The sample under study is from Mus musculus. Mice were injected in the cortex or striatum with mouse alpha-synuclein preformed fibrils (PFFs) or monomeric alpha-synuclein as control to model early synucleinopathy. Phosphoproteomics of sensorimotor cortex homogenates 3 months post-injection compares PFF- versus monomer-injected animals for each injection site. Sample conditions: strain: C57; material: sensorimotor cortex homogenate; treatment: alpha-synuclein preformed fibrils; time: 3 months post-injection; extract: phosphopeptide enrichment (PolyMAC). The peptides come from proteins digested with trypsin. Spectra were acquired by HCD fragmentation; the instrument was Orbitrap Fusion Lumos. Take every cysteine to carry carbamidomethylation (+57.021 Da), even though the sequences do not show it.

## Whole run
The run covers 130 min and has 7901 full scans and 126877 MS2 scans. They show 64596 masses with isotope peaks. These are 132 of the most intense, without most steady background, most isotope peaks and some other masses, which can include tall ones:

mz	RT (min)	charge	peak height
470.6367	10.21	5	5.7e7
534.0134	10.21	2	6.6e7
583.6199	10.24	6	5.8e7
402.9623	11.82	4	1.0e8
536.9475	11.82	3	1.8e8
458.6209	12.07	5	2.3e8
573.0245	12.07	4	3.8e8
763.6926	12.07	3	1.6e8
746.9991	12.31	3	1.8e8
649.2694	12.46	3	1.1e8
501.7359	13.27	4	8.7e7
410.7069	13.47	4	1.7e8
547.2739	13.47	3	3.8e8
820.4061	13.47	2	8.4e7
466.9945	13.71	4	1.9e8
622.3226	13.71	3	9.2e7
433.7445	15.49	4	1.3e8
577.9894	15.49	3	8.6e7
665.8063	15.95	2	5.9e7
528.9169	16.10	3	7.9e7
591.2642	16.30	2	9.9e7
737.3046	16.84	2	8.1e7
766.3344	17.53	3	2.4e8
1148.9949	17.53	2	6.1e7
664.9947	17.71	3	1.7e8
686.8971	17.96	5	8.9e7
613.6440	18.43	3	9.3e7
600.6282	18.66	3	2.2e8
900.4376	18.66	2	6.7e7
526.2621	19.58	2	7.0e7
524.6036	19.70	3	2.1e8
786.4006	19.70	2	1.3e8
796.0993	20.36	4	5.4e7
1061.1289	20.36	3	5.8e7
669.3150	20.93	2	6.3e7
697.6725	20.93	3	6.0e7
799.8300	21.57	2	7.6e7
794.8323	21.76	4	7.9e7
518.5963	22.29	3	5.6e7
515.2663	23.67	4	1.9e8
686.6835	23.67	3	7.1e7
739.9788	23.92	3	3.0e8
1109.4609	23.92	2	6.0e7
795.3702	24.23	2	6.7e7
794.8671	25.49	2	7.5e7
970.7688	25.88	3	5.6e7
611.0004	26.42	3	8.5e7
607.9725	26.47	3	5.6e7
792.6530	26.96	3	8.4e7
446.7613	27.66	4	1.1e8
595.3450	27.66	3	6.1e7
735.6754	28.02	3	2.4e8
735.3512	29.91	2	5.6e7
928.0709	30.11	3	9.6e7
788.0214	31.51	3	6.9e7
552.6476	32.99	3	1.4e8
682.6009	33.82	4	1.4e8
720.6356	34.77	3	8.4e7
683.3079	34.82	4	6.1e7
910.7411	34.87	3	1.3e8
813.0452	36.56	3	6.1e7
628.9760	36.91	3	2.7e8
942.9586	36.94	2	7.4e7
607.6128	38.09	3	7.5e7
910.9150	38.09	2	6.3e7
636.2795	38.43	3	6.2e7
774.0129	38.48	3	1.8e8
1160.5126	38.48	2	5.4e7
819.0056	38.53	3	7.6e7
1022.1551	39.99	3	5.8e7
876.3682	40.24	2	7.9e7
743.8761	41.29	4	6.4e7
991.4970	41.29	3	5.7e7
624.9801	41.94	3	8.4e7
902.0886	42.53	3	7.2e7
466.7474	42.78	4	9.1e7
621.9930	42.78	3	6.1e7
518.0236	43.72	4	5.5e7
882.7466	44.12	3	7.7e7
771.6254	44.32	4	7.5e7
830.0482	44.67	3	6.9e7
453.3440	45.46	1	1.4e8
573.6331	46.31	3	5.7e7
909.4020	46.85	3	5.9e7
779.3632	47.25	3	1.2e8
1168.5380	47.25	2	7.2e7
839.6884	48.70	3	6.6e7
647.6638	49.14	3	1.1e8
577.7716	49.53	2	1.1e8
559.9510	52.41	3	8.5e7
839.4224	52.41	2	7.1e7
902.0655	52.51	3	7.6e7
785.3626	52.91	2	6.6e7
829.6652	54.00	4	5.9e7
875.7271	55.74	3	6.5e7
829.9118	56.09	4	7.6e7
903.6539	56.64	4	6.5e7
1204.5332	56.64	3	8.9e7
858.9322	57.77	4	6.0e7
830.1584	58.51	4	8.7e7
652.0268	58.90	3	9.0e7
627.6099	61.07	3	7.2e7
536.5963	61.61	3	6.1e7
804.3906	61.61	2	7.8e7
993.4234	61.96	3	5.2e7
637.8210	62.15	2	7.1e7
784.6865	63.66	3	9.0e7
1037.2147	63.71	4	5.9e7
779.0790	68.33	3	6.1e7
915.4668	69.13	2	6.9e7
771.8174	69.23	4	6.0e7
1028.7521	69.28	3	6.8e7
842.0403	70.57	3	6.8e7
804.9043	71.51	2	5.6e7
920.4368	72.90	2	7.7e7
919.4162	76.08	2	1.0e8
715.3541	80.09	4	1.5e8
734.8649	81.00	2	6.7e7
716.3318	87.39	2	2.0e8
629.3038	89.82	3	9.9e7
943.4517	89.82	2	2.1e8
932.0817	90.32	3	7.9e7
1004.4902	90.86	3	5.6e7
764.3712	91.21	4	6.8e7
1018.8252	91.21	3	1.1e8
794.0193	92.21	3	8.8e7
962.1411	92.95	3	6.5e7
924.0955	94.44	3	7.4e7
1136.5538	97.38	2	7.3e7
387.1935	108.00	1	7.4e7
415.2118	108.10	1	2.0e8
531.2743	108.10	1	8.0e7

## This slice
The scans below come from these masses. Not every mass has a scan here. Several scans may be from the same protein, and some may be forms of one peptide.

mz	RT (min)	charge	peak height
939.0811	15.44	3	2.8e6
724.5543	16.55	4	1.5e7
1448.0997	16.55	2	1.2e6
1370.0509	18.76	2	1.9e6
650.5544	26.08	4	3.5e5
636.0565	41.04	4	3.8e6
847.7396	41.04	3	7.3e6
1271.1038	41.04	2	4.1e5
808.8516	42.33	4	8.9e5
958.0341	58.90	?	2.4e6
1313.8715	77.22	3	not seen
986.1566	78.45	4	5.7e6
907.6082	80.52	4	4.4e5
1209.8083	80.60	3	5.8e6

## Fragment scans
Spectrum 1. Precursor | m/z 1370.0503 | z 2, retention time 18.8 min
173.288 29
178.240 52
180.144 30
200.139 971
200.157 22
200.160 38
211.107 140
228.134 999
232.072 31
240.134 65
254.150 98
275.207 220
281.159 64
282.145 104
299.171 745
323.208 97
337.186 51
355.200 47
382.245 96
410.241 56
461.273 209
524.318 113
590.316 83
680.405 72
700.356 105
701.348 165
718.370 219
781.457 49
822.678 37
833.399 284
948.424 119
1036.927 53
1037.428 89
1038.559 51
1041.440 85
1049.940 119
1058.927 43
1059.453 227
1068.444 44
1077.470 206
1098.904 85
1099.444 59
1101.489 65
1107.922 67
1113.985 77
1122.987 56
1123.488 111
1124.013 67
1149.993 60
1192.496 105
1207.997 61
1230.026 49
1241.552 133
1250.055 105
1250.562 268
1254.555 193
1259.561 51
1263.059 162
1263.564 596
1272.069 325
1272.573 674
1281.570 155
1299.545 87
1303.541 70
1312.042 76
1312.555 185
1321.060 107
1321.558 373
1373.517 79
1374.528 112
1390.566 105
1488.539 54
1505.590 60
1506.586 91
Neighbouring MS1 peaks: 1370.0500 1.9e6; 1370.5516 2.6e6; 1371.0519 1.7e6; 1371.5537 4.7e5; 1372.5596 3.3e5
Matched peaks:
228.134  b2
200.139  a2
299.171  b3
833.399  y7
1059.453  y9-H2O
275.207  y2
718.370  y6
461.273  y4
1077.470  y9
701.348  y6-NH3
211.107  b2-NH3
948.424  y8
524.318  b5
1321.060  parent-H3PO4++
1192.496  y10
1390.566  y12-H3PO4
700.356  y6-H2O
282.145  b3-NH3
254.150  internal PGV
382.245  internal KPGV
1506.586  y13-H3PO4 isotope
590.316  y5
680.405  b7
1303.541  y11-H2O
1107.922  y20-H3PO4++
281.159  b3-H2O
1505.590  y13-H3PO4
410.241  b4-NH3
1488.539  y12
1038.559  b11-H3PO4
781.457  b8
355.200  internal PGVT
Assignment: NLAKPGVTSTS(ph)DS(ph)EDEDDQEGEKK (50%); else NLAKPGVTS(ph)TSDS(ph)EDEDDQEGEKK (35%); else NLAKPGVTST(ph)SDS(ph)EDEDDQEGEKK (10%)

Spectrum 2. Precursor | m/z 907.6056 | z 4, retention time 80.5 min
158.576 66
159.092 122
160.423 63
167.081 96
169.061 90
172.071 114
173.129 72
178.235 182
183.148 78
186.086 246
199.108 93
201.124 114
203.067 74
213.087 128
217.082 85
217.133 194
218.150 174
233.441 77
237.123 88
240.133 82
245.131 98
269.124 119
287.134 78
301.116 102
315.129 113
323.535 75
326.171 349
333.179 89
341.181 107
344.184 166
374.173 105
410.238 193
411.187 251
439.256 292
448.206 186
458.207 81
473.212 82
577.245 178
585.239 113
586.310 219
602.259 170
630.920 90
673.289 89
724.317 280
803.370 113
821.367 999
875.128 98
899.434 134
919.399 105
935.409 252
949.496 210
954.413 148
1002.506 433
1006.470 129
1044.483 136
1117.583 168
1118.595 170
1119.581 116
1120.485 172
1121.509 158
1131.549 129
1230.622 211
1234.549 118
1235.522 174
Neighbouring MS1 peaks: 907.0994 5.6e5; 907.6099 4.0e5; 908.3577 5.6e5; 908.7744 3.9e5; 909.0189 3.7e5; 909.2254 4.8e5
Matched peaks:
821.367  y7
724.317  y6
935.409  y8
411.187  y7++
186.086  b2
448.206  y4
577.245  y5
218.150  y2
1120.485  y11
602.259  internal PFGGNE
159.092  imm(W)
269.124  b3-H2O
1234.549  y12
201.124  y2-NH3
315.129  internal NEA
919.399  b8-H3PO4
374.173  internal PFE
301.116  internal GNE
169.061  b2-NH3
333.179  y3
473.212  internal PFGGN
287.134  b3
Assignment: GQTYAT(ph)EWSDDESGNPFGGNEANGGANPFEDDAK (45%); else GQTYATEWS(ph)DDESGNPFGGNEANGGANPFEDDAK (20%); else GQTYATEWSDDES(ph)GNPFGGNEANGGANPFEDDAK (20%)

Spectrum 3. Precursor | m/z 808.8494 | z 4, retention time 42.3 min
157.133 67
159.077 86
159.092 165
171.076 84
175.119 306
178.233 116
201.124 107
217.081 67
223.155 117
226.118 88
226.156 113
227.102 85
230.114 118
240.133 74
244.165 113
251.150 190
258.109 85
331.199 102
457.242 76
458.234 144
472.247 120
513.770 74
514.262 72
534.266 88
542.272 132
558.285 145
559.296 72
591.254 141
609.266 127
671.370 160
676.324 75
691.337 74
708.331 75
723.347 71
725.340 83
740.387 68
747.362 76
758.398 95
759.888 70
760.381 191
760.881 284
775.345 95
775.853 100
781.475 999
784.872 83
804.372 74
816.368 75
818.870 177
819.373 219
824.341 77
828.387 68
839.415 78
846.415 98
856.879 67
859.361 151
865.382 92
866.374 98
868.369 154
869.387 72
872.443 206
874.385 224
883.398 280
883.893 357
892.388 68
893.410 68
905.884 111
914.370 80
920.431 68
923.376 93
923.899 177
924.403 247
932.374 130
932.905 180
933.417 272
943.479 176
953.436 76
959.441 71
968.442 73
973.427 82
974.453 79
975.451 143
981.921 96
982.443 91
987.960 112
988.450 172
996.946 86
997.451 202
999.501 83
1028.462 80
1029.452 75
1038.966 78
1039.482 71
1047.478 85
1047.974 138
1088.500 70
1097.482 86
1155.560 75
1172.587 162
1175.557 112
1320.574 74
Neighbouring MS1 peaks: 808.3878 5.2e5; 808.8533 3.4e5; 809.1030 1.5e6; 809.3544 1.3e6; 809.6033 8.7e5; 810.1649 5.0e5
Matched peaks:
175.119  y1
872.443  b9
943.479  b10
1172.587  b13
671.370  b7
558.285  b6
542.272  b12-H2O++
932.374  y17-H3PO4++
609.266  y5-H3PO4
472.247  b10++
981.921  y18-H3PO4++
758.398  b8
824.341  y15-H3PO4++
457.242  b5
708.331  y6-H3PO4
1155.560  b13-NH3
513.770  b11-H2O++
514.262  b11-NH3++
740.387  b8-H2O
Assignment: KAEGATLSNATGAVESTSQAGDRGS(ph)VSS(ph)YDR (15%); else KAEGATLSNATGAVESTSQAGDRGS(ph)VS(ph)SYDR (15%); else KAEGATLSNATGAVESTS(ph)QAGDRGSVS(ph)SYDR (15%); else KAEGATLSNATGAVESTS(ph)QAGDRGSVSS(ph)YDR (15%)

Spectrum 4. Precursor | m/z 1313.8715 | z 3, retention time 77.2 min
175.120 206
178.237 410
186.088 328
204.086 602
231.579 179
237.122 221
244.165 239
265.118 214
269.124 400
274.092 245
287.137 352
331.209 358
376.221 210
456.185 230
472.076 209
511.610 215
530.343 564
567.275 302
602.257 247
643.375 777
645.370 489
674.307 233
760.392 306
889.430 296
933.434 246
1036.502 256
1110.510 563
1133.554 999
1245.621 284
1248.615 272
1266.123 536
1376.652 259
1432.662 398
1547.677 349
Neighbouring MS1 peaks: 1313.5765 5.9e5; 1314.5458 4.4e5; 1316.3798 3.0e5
Matched peaks:
1133.554  y10
530.343  y5
645.370  y6
269.124  b3-H2O
1432.662  y14
331.209  y3
287.137  b3
186.088  b2
760.392  y7
567.275  y10++
889.430  y8
1036.502  y9
602.257  internal PFGGNE
237.122  internal TY-CO
265.118  internal TY
175.120  y1
Assignment: GQTYATEWS(ph)DDESGNPFGGNEANGGANPFEDDAKGVR (30%); else GQTYATEWSDDES(ph)GNPFGGNEANGGANPFEDDAKGVR (30%); else GQTYAT(ph)EWSDDESGNPFGGNEANGGANPFEDDAKGVR (25%)

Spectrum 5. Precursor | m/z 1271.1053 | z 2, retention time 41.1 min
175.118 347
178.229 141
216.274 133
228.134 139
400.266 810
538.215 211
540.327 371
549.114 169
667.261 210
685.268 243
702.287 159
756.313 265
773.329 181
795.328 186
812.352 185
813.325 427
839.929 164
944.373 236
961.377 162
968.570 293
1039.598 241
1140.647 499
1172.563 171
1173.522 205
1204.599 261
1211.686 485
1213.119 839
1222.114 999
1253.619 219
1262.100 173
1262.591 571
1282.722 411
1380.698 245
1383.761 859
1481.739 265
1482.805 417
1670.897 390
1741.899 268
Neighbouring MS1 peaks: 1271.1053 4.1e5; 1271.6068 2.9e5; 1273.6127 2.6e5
Matched peaks:
1222.114  parent-H3PO4++
1383.761  y14-H3PO4
400.266  y3
1262.591  parent-NH3++
1140.647  y11-H3PO4
1211.686  y12-H3PO4
813.325  b8-NH3
1282.722  y13-H3PO4
1670.897  y17-H3PO4
540.327  y5-H3PO4
175.118  y1
1481.739  y14
1380.698  y13
685.268  b6-NH3
1039.598  y10-H3PO4
773.329  b7
1262.100  parent-H2O++
702.287  b6
228.134  b2
Assignment: QVDTEEAGMVTAATASNVKAS(ph)PKR (98%)

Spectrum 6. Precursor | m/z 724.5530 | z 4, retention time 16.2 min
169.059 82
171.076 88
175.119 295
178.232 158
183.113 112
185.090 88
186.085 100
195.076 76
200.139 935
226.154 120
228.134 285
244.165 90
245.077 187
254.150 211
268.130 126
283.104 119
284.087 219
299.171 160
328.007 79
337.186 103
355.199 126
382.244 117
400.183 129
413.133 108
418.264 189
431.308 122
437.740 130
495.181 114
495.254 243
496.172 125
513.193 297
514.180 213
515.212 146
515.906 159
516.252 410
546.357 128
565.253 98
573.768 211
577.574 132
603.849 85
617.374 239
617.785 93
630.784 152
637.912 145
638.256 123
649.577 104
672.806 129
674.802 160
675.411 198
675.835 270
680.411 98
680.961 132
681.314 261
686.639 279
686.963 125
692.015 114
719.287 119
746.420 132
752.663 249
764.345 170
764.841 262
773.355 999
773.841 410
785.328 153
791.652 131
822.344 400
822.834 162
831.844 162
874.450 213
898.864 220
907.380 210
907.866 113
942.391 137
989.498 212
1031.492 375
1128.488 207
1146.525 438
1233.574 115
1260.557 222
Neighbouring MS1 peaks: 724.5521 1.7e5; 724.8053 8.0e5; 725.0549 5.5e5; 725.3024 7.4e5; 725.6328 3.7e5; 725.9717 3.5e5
Matched peaks:
200.139  a2
516.252  b10-H2O++
773.841  y13-H3PO4++
1031.492  b10-H2O
175.119  y1
228.134  b2
495.254  y8++
617.374  y5
989.498  y8
254.150  b5-NH3++
674.802  y11++
299.171  b3
746.420  y6
437.740  y7++
355.199  internal PGVT
431.308  y3
382.244  internal KPGV
1233.574  y10
680.411  b7
Assignment: NLAKPGVTS(ph)TSDS(ph)EDEDDQEGEKKR (30%); else NLAKPGVT(ph)STSDS(ph)EDEDDQEGEKKR (20%); else NLAKPGVTST(ph)SDS(ph)EDEDDQEGEKKR (15%); else NLAKPGVTSTS(ph)DS(ph)EDEDDQEGEKKR (15%)

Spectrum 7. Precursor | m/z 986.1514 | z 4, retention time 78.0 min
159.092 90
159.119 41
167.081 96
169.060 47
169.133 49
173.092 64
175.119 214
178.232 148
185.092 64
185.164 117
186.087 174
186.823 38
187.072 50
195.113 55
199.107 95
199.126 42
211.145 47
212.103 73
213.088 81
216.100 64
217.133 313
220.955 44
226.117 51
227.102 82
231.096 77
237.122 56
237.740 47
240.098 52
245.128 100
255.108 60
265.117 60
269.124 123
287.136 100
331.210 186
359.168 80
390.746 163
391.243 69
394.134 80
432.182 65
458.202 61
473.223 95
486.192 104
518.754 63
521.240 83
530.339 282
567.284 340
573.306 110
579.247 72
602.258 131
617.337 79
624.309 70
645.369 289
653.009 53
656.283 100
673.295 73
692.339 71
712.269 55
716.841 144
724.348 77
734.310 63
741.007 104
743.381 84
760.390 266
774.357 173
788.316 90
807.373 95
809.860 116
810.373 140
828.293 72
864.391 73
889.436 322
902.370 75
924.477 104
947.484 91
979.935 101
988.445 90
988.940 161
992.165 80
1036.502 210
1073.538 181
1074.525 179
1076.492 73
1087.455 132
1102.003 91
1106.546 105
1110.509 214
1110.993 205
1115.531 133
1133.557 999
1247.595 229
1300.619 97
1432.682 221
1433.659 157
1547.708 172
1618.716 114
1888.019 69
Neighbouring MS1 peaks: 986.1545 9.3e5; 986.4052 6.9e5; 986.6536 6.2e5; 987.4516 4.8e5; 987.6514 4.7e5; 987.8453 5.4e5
Matched peaks:
1133.557  y10
567.284  y10++
889.436  y8
217.133  internal PF-CO
645.369  y6
530.339  y5
760.390  y7
1247.595  y11
1432.682  y14
1110.509  y22++
175.119  y1
1036.502  y9
331.210  y3
186.087  b2
774.357  y15++
1547.708  y15
988.940  y20++ isotope
716.841  y14++
1115.531  y10-H2O
602.258  internal PFGGNE
269.124  b3-H2O
809.860  y16++
1618.716  y16
979.935  y20-NH3++
245.128  internal PF
287.136  b3
1300.619  y12-H2O
1102.003  y22-NH3++
988.445  y20++
159.092  imm(W)
743.381  y7-NH3
521.240  b5
212.103  internal NP
624.309  y11++
432.182  b4-H2O
518.754  y9++
265.117  internal TY
237.122  internal TY-CO
187.072  internal AN(deam)
169.060  b2-NH3
Assignment: GQTYAT(ph)EWSDDESGNPFGGNEAN(deam)GGANPFEDDAKGVR with an M+1 precursor (90%)

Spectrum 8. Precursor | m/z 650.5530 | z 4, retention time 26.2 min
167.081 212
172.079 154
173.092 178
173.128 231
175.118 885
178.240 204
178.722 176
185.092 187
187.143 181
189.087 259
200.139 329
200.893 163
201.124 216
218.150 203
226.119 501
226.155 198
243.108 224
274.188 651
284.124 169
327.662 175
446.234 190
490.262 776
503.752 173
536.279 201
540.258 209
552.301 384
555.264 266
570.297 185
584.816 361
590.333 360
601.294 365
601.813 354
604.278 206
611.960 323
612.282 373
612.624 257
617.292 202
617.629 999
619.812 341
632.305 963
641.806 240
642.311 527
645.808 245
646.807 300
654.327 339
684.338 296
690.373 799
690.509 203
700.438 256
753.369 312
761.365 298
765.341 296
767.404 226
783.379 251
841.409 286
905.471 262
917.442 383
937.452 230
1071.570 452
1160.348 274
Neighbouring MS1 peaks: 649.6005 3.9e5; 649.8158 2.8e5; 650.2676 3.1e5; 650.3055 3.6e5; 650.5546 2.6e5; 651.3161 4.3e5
Matched peaks:
175.118  y1
917.442  y17++
654.327  y5
611.960  y17+++
753.369  y13++
646.807  y10++
765.341  b6
555.264  y4
645.808  parent-H2O++++
767.404  y6
Assignment: KRSEPS(ph)PGSSGGVMEQHLVQHDR with an M+1 precursor (60%); else KRS(ph)EPSPGSSGGVMEQHLVQHDR with an M+1 precursor (15%)

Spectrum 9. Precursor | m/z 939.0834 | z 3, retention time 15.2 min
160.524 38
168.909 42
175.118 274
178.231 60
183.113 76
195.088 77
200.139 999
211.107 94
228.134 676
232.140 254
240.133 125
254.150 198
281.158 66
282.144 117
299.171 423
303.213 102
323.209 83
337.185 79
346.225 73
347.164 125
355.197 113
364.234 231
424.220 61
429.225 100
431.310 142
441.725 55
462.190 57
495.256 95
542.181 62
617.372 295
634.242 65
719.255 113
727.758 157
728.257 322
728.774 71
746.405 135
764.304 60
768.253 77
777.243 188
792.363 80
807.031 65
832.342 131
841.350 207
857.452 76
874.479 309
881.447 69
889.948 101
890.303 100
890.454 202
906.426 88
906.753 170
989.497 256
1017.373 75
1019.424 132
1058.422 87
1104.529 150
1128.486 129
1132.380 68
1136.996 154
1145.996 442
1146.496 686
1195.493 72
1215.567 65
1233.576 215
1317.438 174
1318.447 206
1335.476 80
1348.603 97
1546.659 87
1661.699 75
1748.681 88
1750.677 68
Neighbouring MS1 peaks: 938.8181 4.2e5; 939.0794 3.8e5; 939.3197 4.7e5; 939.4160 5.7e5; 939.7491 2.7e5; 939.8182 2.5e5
Matched peaks:
200.139  a2
1146.496  y21-H3PO4++ isotope
228.134  b2
1145.996  y21-H3PO4++
299.171  b3
874.479  y7
617.372  y5
175.118  y1
989.497  y8
1233.576  y10
254.150  b5-NH3++
906.753  parent-H3PO4+++ isotope
1104.529  y9
431.310  y3
746.405  y6
1019.424  y18-H3PO4++
282.144  b3-NH3
355.197  internal PGVT
303.213  y2
429.225  y7-NH3++
1348.603  y11
495.256  y8++
211.107  b2-NH3
906.426  parent-H3PO4+++
1546.659  y13-H3PO4
857.452  y7-NH3
1661.699  y14-H3PO4
281.158  b3-H2O
1215.567  y10-H2O
Assignment: NLAKPGVTSTSDS(ph)EDEDDQEGEKKR (50%); else NLAKPGVTSTS(ph)DSEDEDDQEGEKKR (15%); else NLAKPGVTS(ph)TSDSEDEDDQEGEKKR (15%); else NLAKPGVT(ph)STSDSEDEDDQEGEKKR (10%)

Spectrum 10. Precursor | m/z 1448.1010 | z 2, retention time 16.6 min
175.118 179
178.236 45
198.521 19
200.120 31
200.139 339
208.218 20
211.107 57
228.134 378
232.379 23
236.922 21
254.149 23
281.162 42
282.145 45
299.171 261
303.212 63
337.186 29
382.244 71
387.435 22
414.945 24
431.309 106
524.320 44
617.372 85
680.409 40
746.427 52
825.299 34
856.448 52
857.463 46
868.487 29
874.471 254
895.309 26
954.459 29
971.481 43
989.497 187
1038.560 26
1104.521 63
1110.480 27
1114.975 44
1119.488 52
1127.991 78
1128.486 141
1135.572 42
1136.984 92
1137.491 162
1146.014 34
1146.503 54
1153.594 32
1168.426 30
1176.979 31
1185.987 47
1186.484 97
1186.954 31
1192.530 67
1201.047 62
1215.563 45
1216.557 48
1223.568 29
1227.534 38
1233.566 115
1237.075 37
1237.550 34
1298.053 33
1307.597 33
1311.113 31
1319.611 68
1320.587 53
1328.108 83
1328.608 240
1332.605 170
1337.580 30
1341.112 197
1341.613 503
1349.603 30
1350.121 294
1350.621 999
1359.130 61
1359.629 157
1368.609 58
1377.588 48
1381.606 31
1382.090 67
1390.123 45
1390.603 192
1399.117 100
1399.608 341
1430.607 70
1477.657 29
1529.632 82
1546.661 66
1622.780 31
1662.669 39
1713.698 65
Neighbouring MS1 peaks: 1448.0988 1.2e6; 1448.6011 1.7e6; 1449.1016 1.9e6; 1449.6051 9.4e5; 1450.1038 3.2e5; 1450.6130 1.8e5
Matched peaks:
228.134  b2
200.139  a2
299.171  b3
874.471  y7
989.497  y8
175.118  y1
1233.566  y10
431.309  y3
1399.117  parent-H3PO4++
1186.484  y21-H3PO4++ isotope
617.372  y5
382.244  internal KPGV
1546.661  y13-H3PO4
1104.521  y9
303.212  y2
211.107  b2-NH3
1320.587  b13-H3PO4
1216.557  y10-NH3
1185.987  y21-H3PO4++
1215.563  y10-H2O
282.145  b3-NH3
524.320  b5
971.481  y8-H2O
281.162  b3-H2O
680.409  b7
1153.594  b12-H3PO4
1168.426  b21++
868.487  b9
1038.560  b11-H3PO4
254.149  internal PGV
Assignment: NLAKPGVTSTS(ph)DS(ph)EDEDDQEGEKKR (65%); else NLAKPGVTST(ph)SDS(ph)EDEDDQEGEKKR (25%); else NLAKPGVTS(ph)TSDS(ph)EDEDDQEGEKKR (5%)

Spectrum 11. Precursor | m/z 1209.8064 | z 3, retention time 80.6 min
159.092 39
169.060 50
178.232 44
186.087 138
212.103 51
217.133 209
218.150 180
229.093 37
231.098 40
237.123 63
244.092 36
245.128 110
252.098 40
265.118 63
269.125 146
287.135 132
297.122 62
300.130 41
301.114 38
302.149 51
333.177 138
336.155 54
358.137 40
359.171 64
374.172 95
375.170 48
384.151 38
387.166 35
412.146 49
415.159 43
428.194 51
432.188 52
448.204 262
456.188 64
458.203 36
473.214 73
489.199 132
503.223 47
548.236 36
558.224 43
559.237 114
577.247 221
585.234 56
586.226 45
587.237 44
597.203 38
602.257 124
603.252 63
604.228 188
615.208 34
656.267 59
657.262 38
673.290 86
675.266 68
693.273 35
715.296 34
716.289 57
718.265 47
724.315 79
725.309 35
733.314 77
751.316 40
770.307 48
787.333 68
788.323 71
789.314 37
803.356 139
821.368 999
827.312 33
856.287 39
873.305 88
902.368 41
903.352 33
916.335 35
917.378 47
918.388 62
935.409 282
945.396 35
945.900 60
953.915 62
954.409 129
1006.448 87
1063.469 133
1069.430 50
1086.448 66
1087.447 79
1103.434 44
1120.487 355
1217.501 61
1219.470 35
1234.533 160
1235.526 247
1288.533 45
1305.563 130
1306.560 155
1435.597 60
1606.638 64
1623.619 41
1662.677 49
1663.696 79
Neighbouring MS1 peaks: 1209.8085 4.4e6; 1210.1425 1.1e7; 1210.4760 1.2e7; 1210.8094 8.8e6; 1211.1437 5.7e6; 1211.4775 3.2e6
Matched peaks:
821.368  y7
1120.487  y11
935.409  y8
448.204  y4
577.247  y5
217.133  internal PF-CO
604.228  internal PFEDD
218.150  y2
1234.533  y12
1306.560  y13 isotope
269.125  b3-H2O
186.087  b2
333.177  y3
1063.469  y10
489.199  internal PFED
287.135  b3
1305.563  y13
954.409  y19++ isotope
602.257  internal PFGGNE
559.237  y5-H2O
245.128  internal PF
374.172  internal PFE
1006.448  y9
724.315  y6
733.314  b7-H2O
473.214  internal PFGGN
675.266  internal PFEDDA
359.171  internal NPF
237.123  internal TY-CO
265.118  internal TY
953.915  y19++
918.388  y8-NH3
1217.501  y12-NH3
945.900  y19-NH3++ isotope
336.155  internal TYA
432.188  b4-H2O
212.103  internal NP
302.149  internal PFG
169.060  b2-NH3
503.223  b5-H2O
1288.533  y13-NH3
300.130  internal ANGG
1623.619  b15-H3PO4
231.098  internal TE
358.137  internal GGNE
159.092  imm(W)
301.114  internal GNE
229.093  internal GGN
244.092  internal NE
945.396  y19-NH3++
Assignment: GQTYATEWS(ph)DDESGNPFGGNEANGGANPFEDDAK (60%); else GQTYATEWSDDES(ph)GNPFGGNEANGGANPFEDDAK (30%); else GQTYAT(ph)EWSDDESGNPFGGNEANGGANPFEDDAK (10%)

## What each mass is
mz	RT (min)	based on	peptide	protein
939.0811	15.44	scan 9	NLAKPGVTSTSDS(ph)EDEDDQEGEKKR (site uncertain)	Psip1
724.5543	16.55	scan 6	NLAKPGVTS(ph)TSDS(ph)EDEDDQEGEKKR (only a guess)	Psip1, if the peptide is right
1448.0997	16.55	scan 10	NLAKPGVTSTS(ph)DS(ph)EDEDDQEGEKKR (site uncertain)	Psip1
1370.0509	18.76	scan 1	NLAKPGVTSTS(ph)DS(ph)EDEDDQEGEKK (site uncertain)	Psip1
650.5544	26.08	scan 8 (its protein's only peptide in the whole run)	KRSEPS(ph)PGSSGGVMEQHLVQHDR with an M+1 precursor (uncertain)	Hcn3, if the peptide is right (rests on one peptide)
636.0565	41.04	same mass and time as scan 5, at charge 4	QVDTEEAGMVTAATASNVKAS(ph)PKR	Psip1
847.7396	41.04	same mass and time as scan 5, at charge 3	QVDTEEAGMVTAATASNVKAS(ph)PKR	Psip1
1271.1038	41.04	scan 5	QVDTEEAGMVTAATASNVKAS(ph)PKR	Psip1
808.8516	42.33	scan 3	KAEGATLSNATGAVESTSQAGDRGS(ph)VSS(ph)YDR (only a guess)	Pacsin1, if the peptide is right
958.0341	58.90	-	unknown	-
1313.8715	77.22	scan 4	GQTYATEWS(ph)DDESGNPFGGNEANGGANPFEDDAKGVR (site uncertain)	Pacsin1
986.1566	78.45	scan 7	GQTYAT(ph)EWSDDESGNPFGGNEAN(deam)GGANPFEDDAKGVR with an M+1 precursor	Pacsin1
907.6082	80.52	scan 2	GQTYAT(ph)EWSDDESGNPFGGNEANGGANPFEDDAK (site uncertain)	Pacsin1
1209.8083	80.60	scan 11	GQTYATEWS(ph)DDESGNPFGGNEANGGANPFEDDAK (site uncertain)	Pacsin1

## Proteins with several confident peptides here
- Scans 1, 5, 9 and 10: 3 peptides of PC4 and SFRS1-interacting protein (Psip1, Q99JF8). These scans cover residues 156-179 and 262-286 of its 528 residues. Scan 6 may belong here too.
- Scans 2, 4, 7 and 11: 2 peptides of Protein kinase C and casein kinase substrate in neurons protein 1 (Pacsin1, Q61644). These scans cover residues 350-386 of its 441 residues. Scan 3 may belong here too.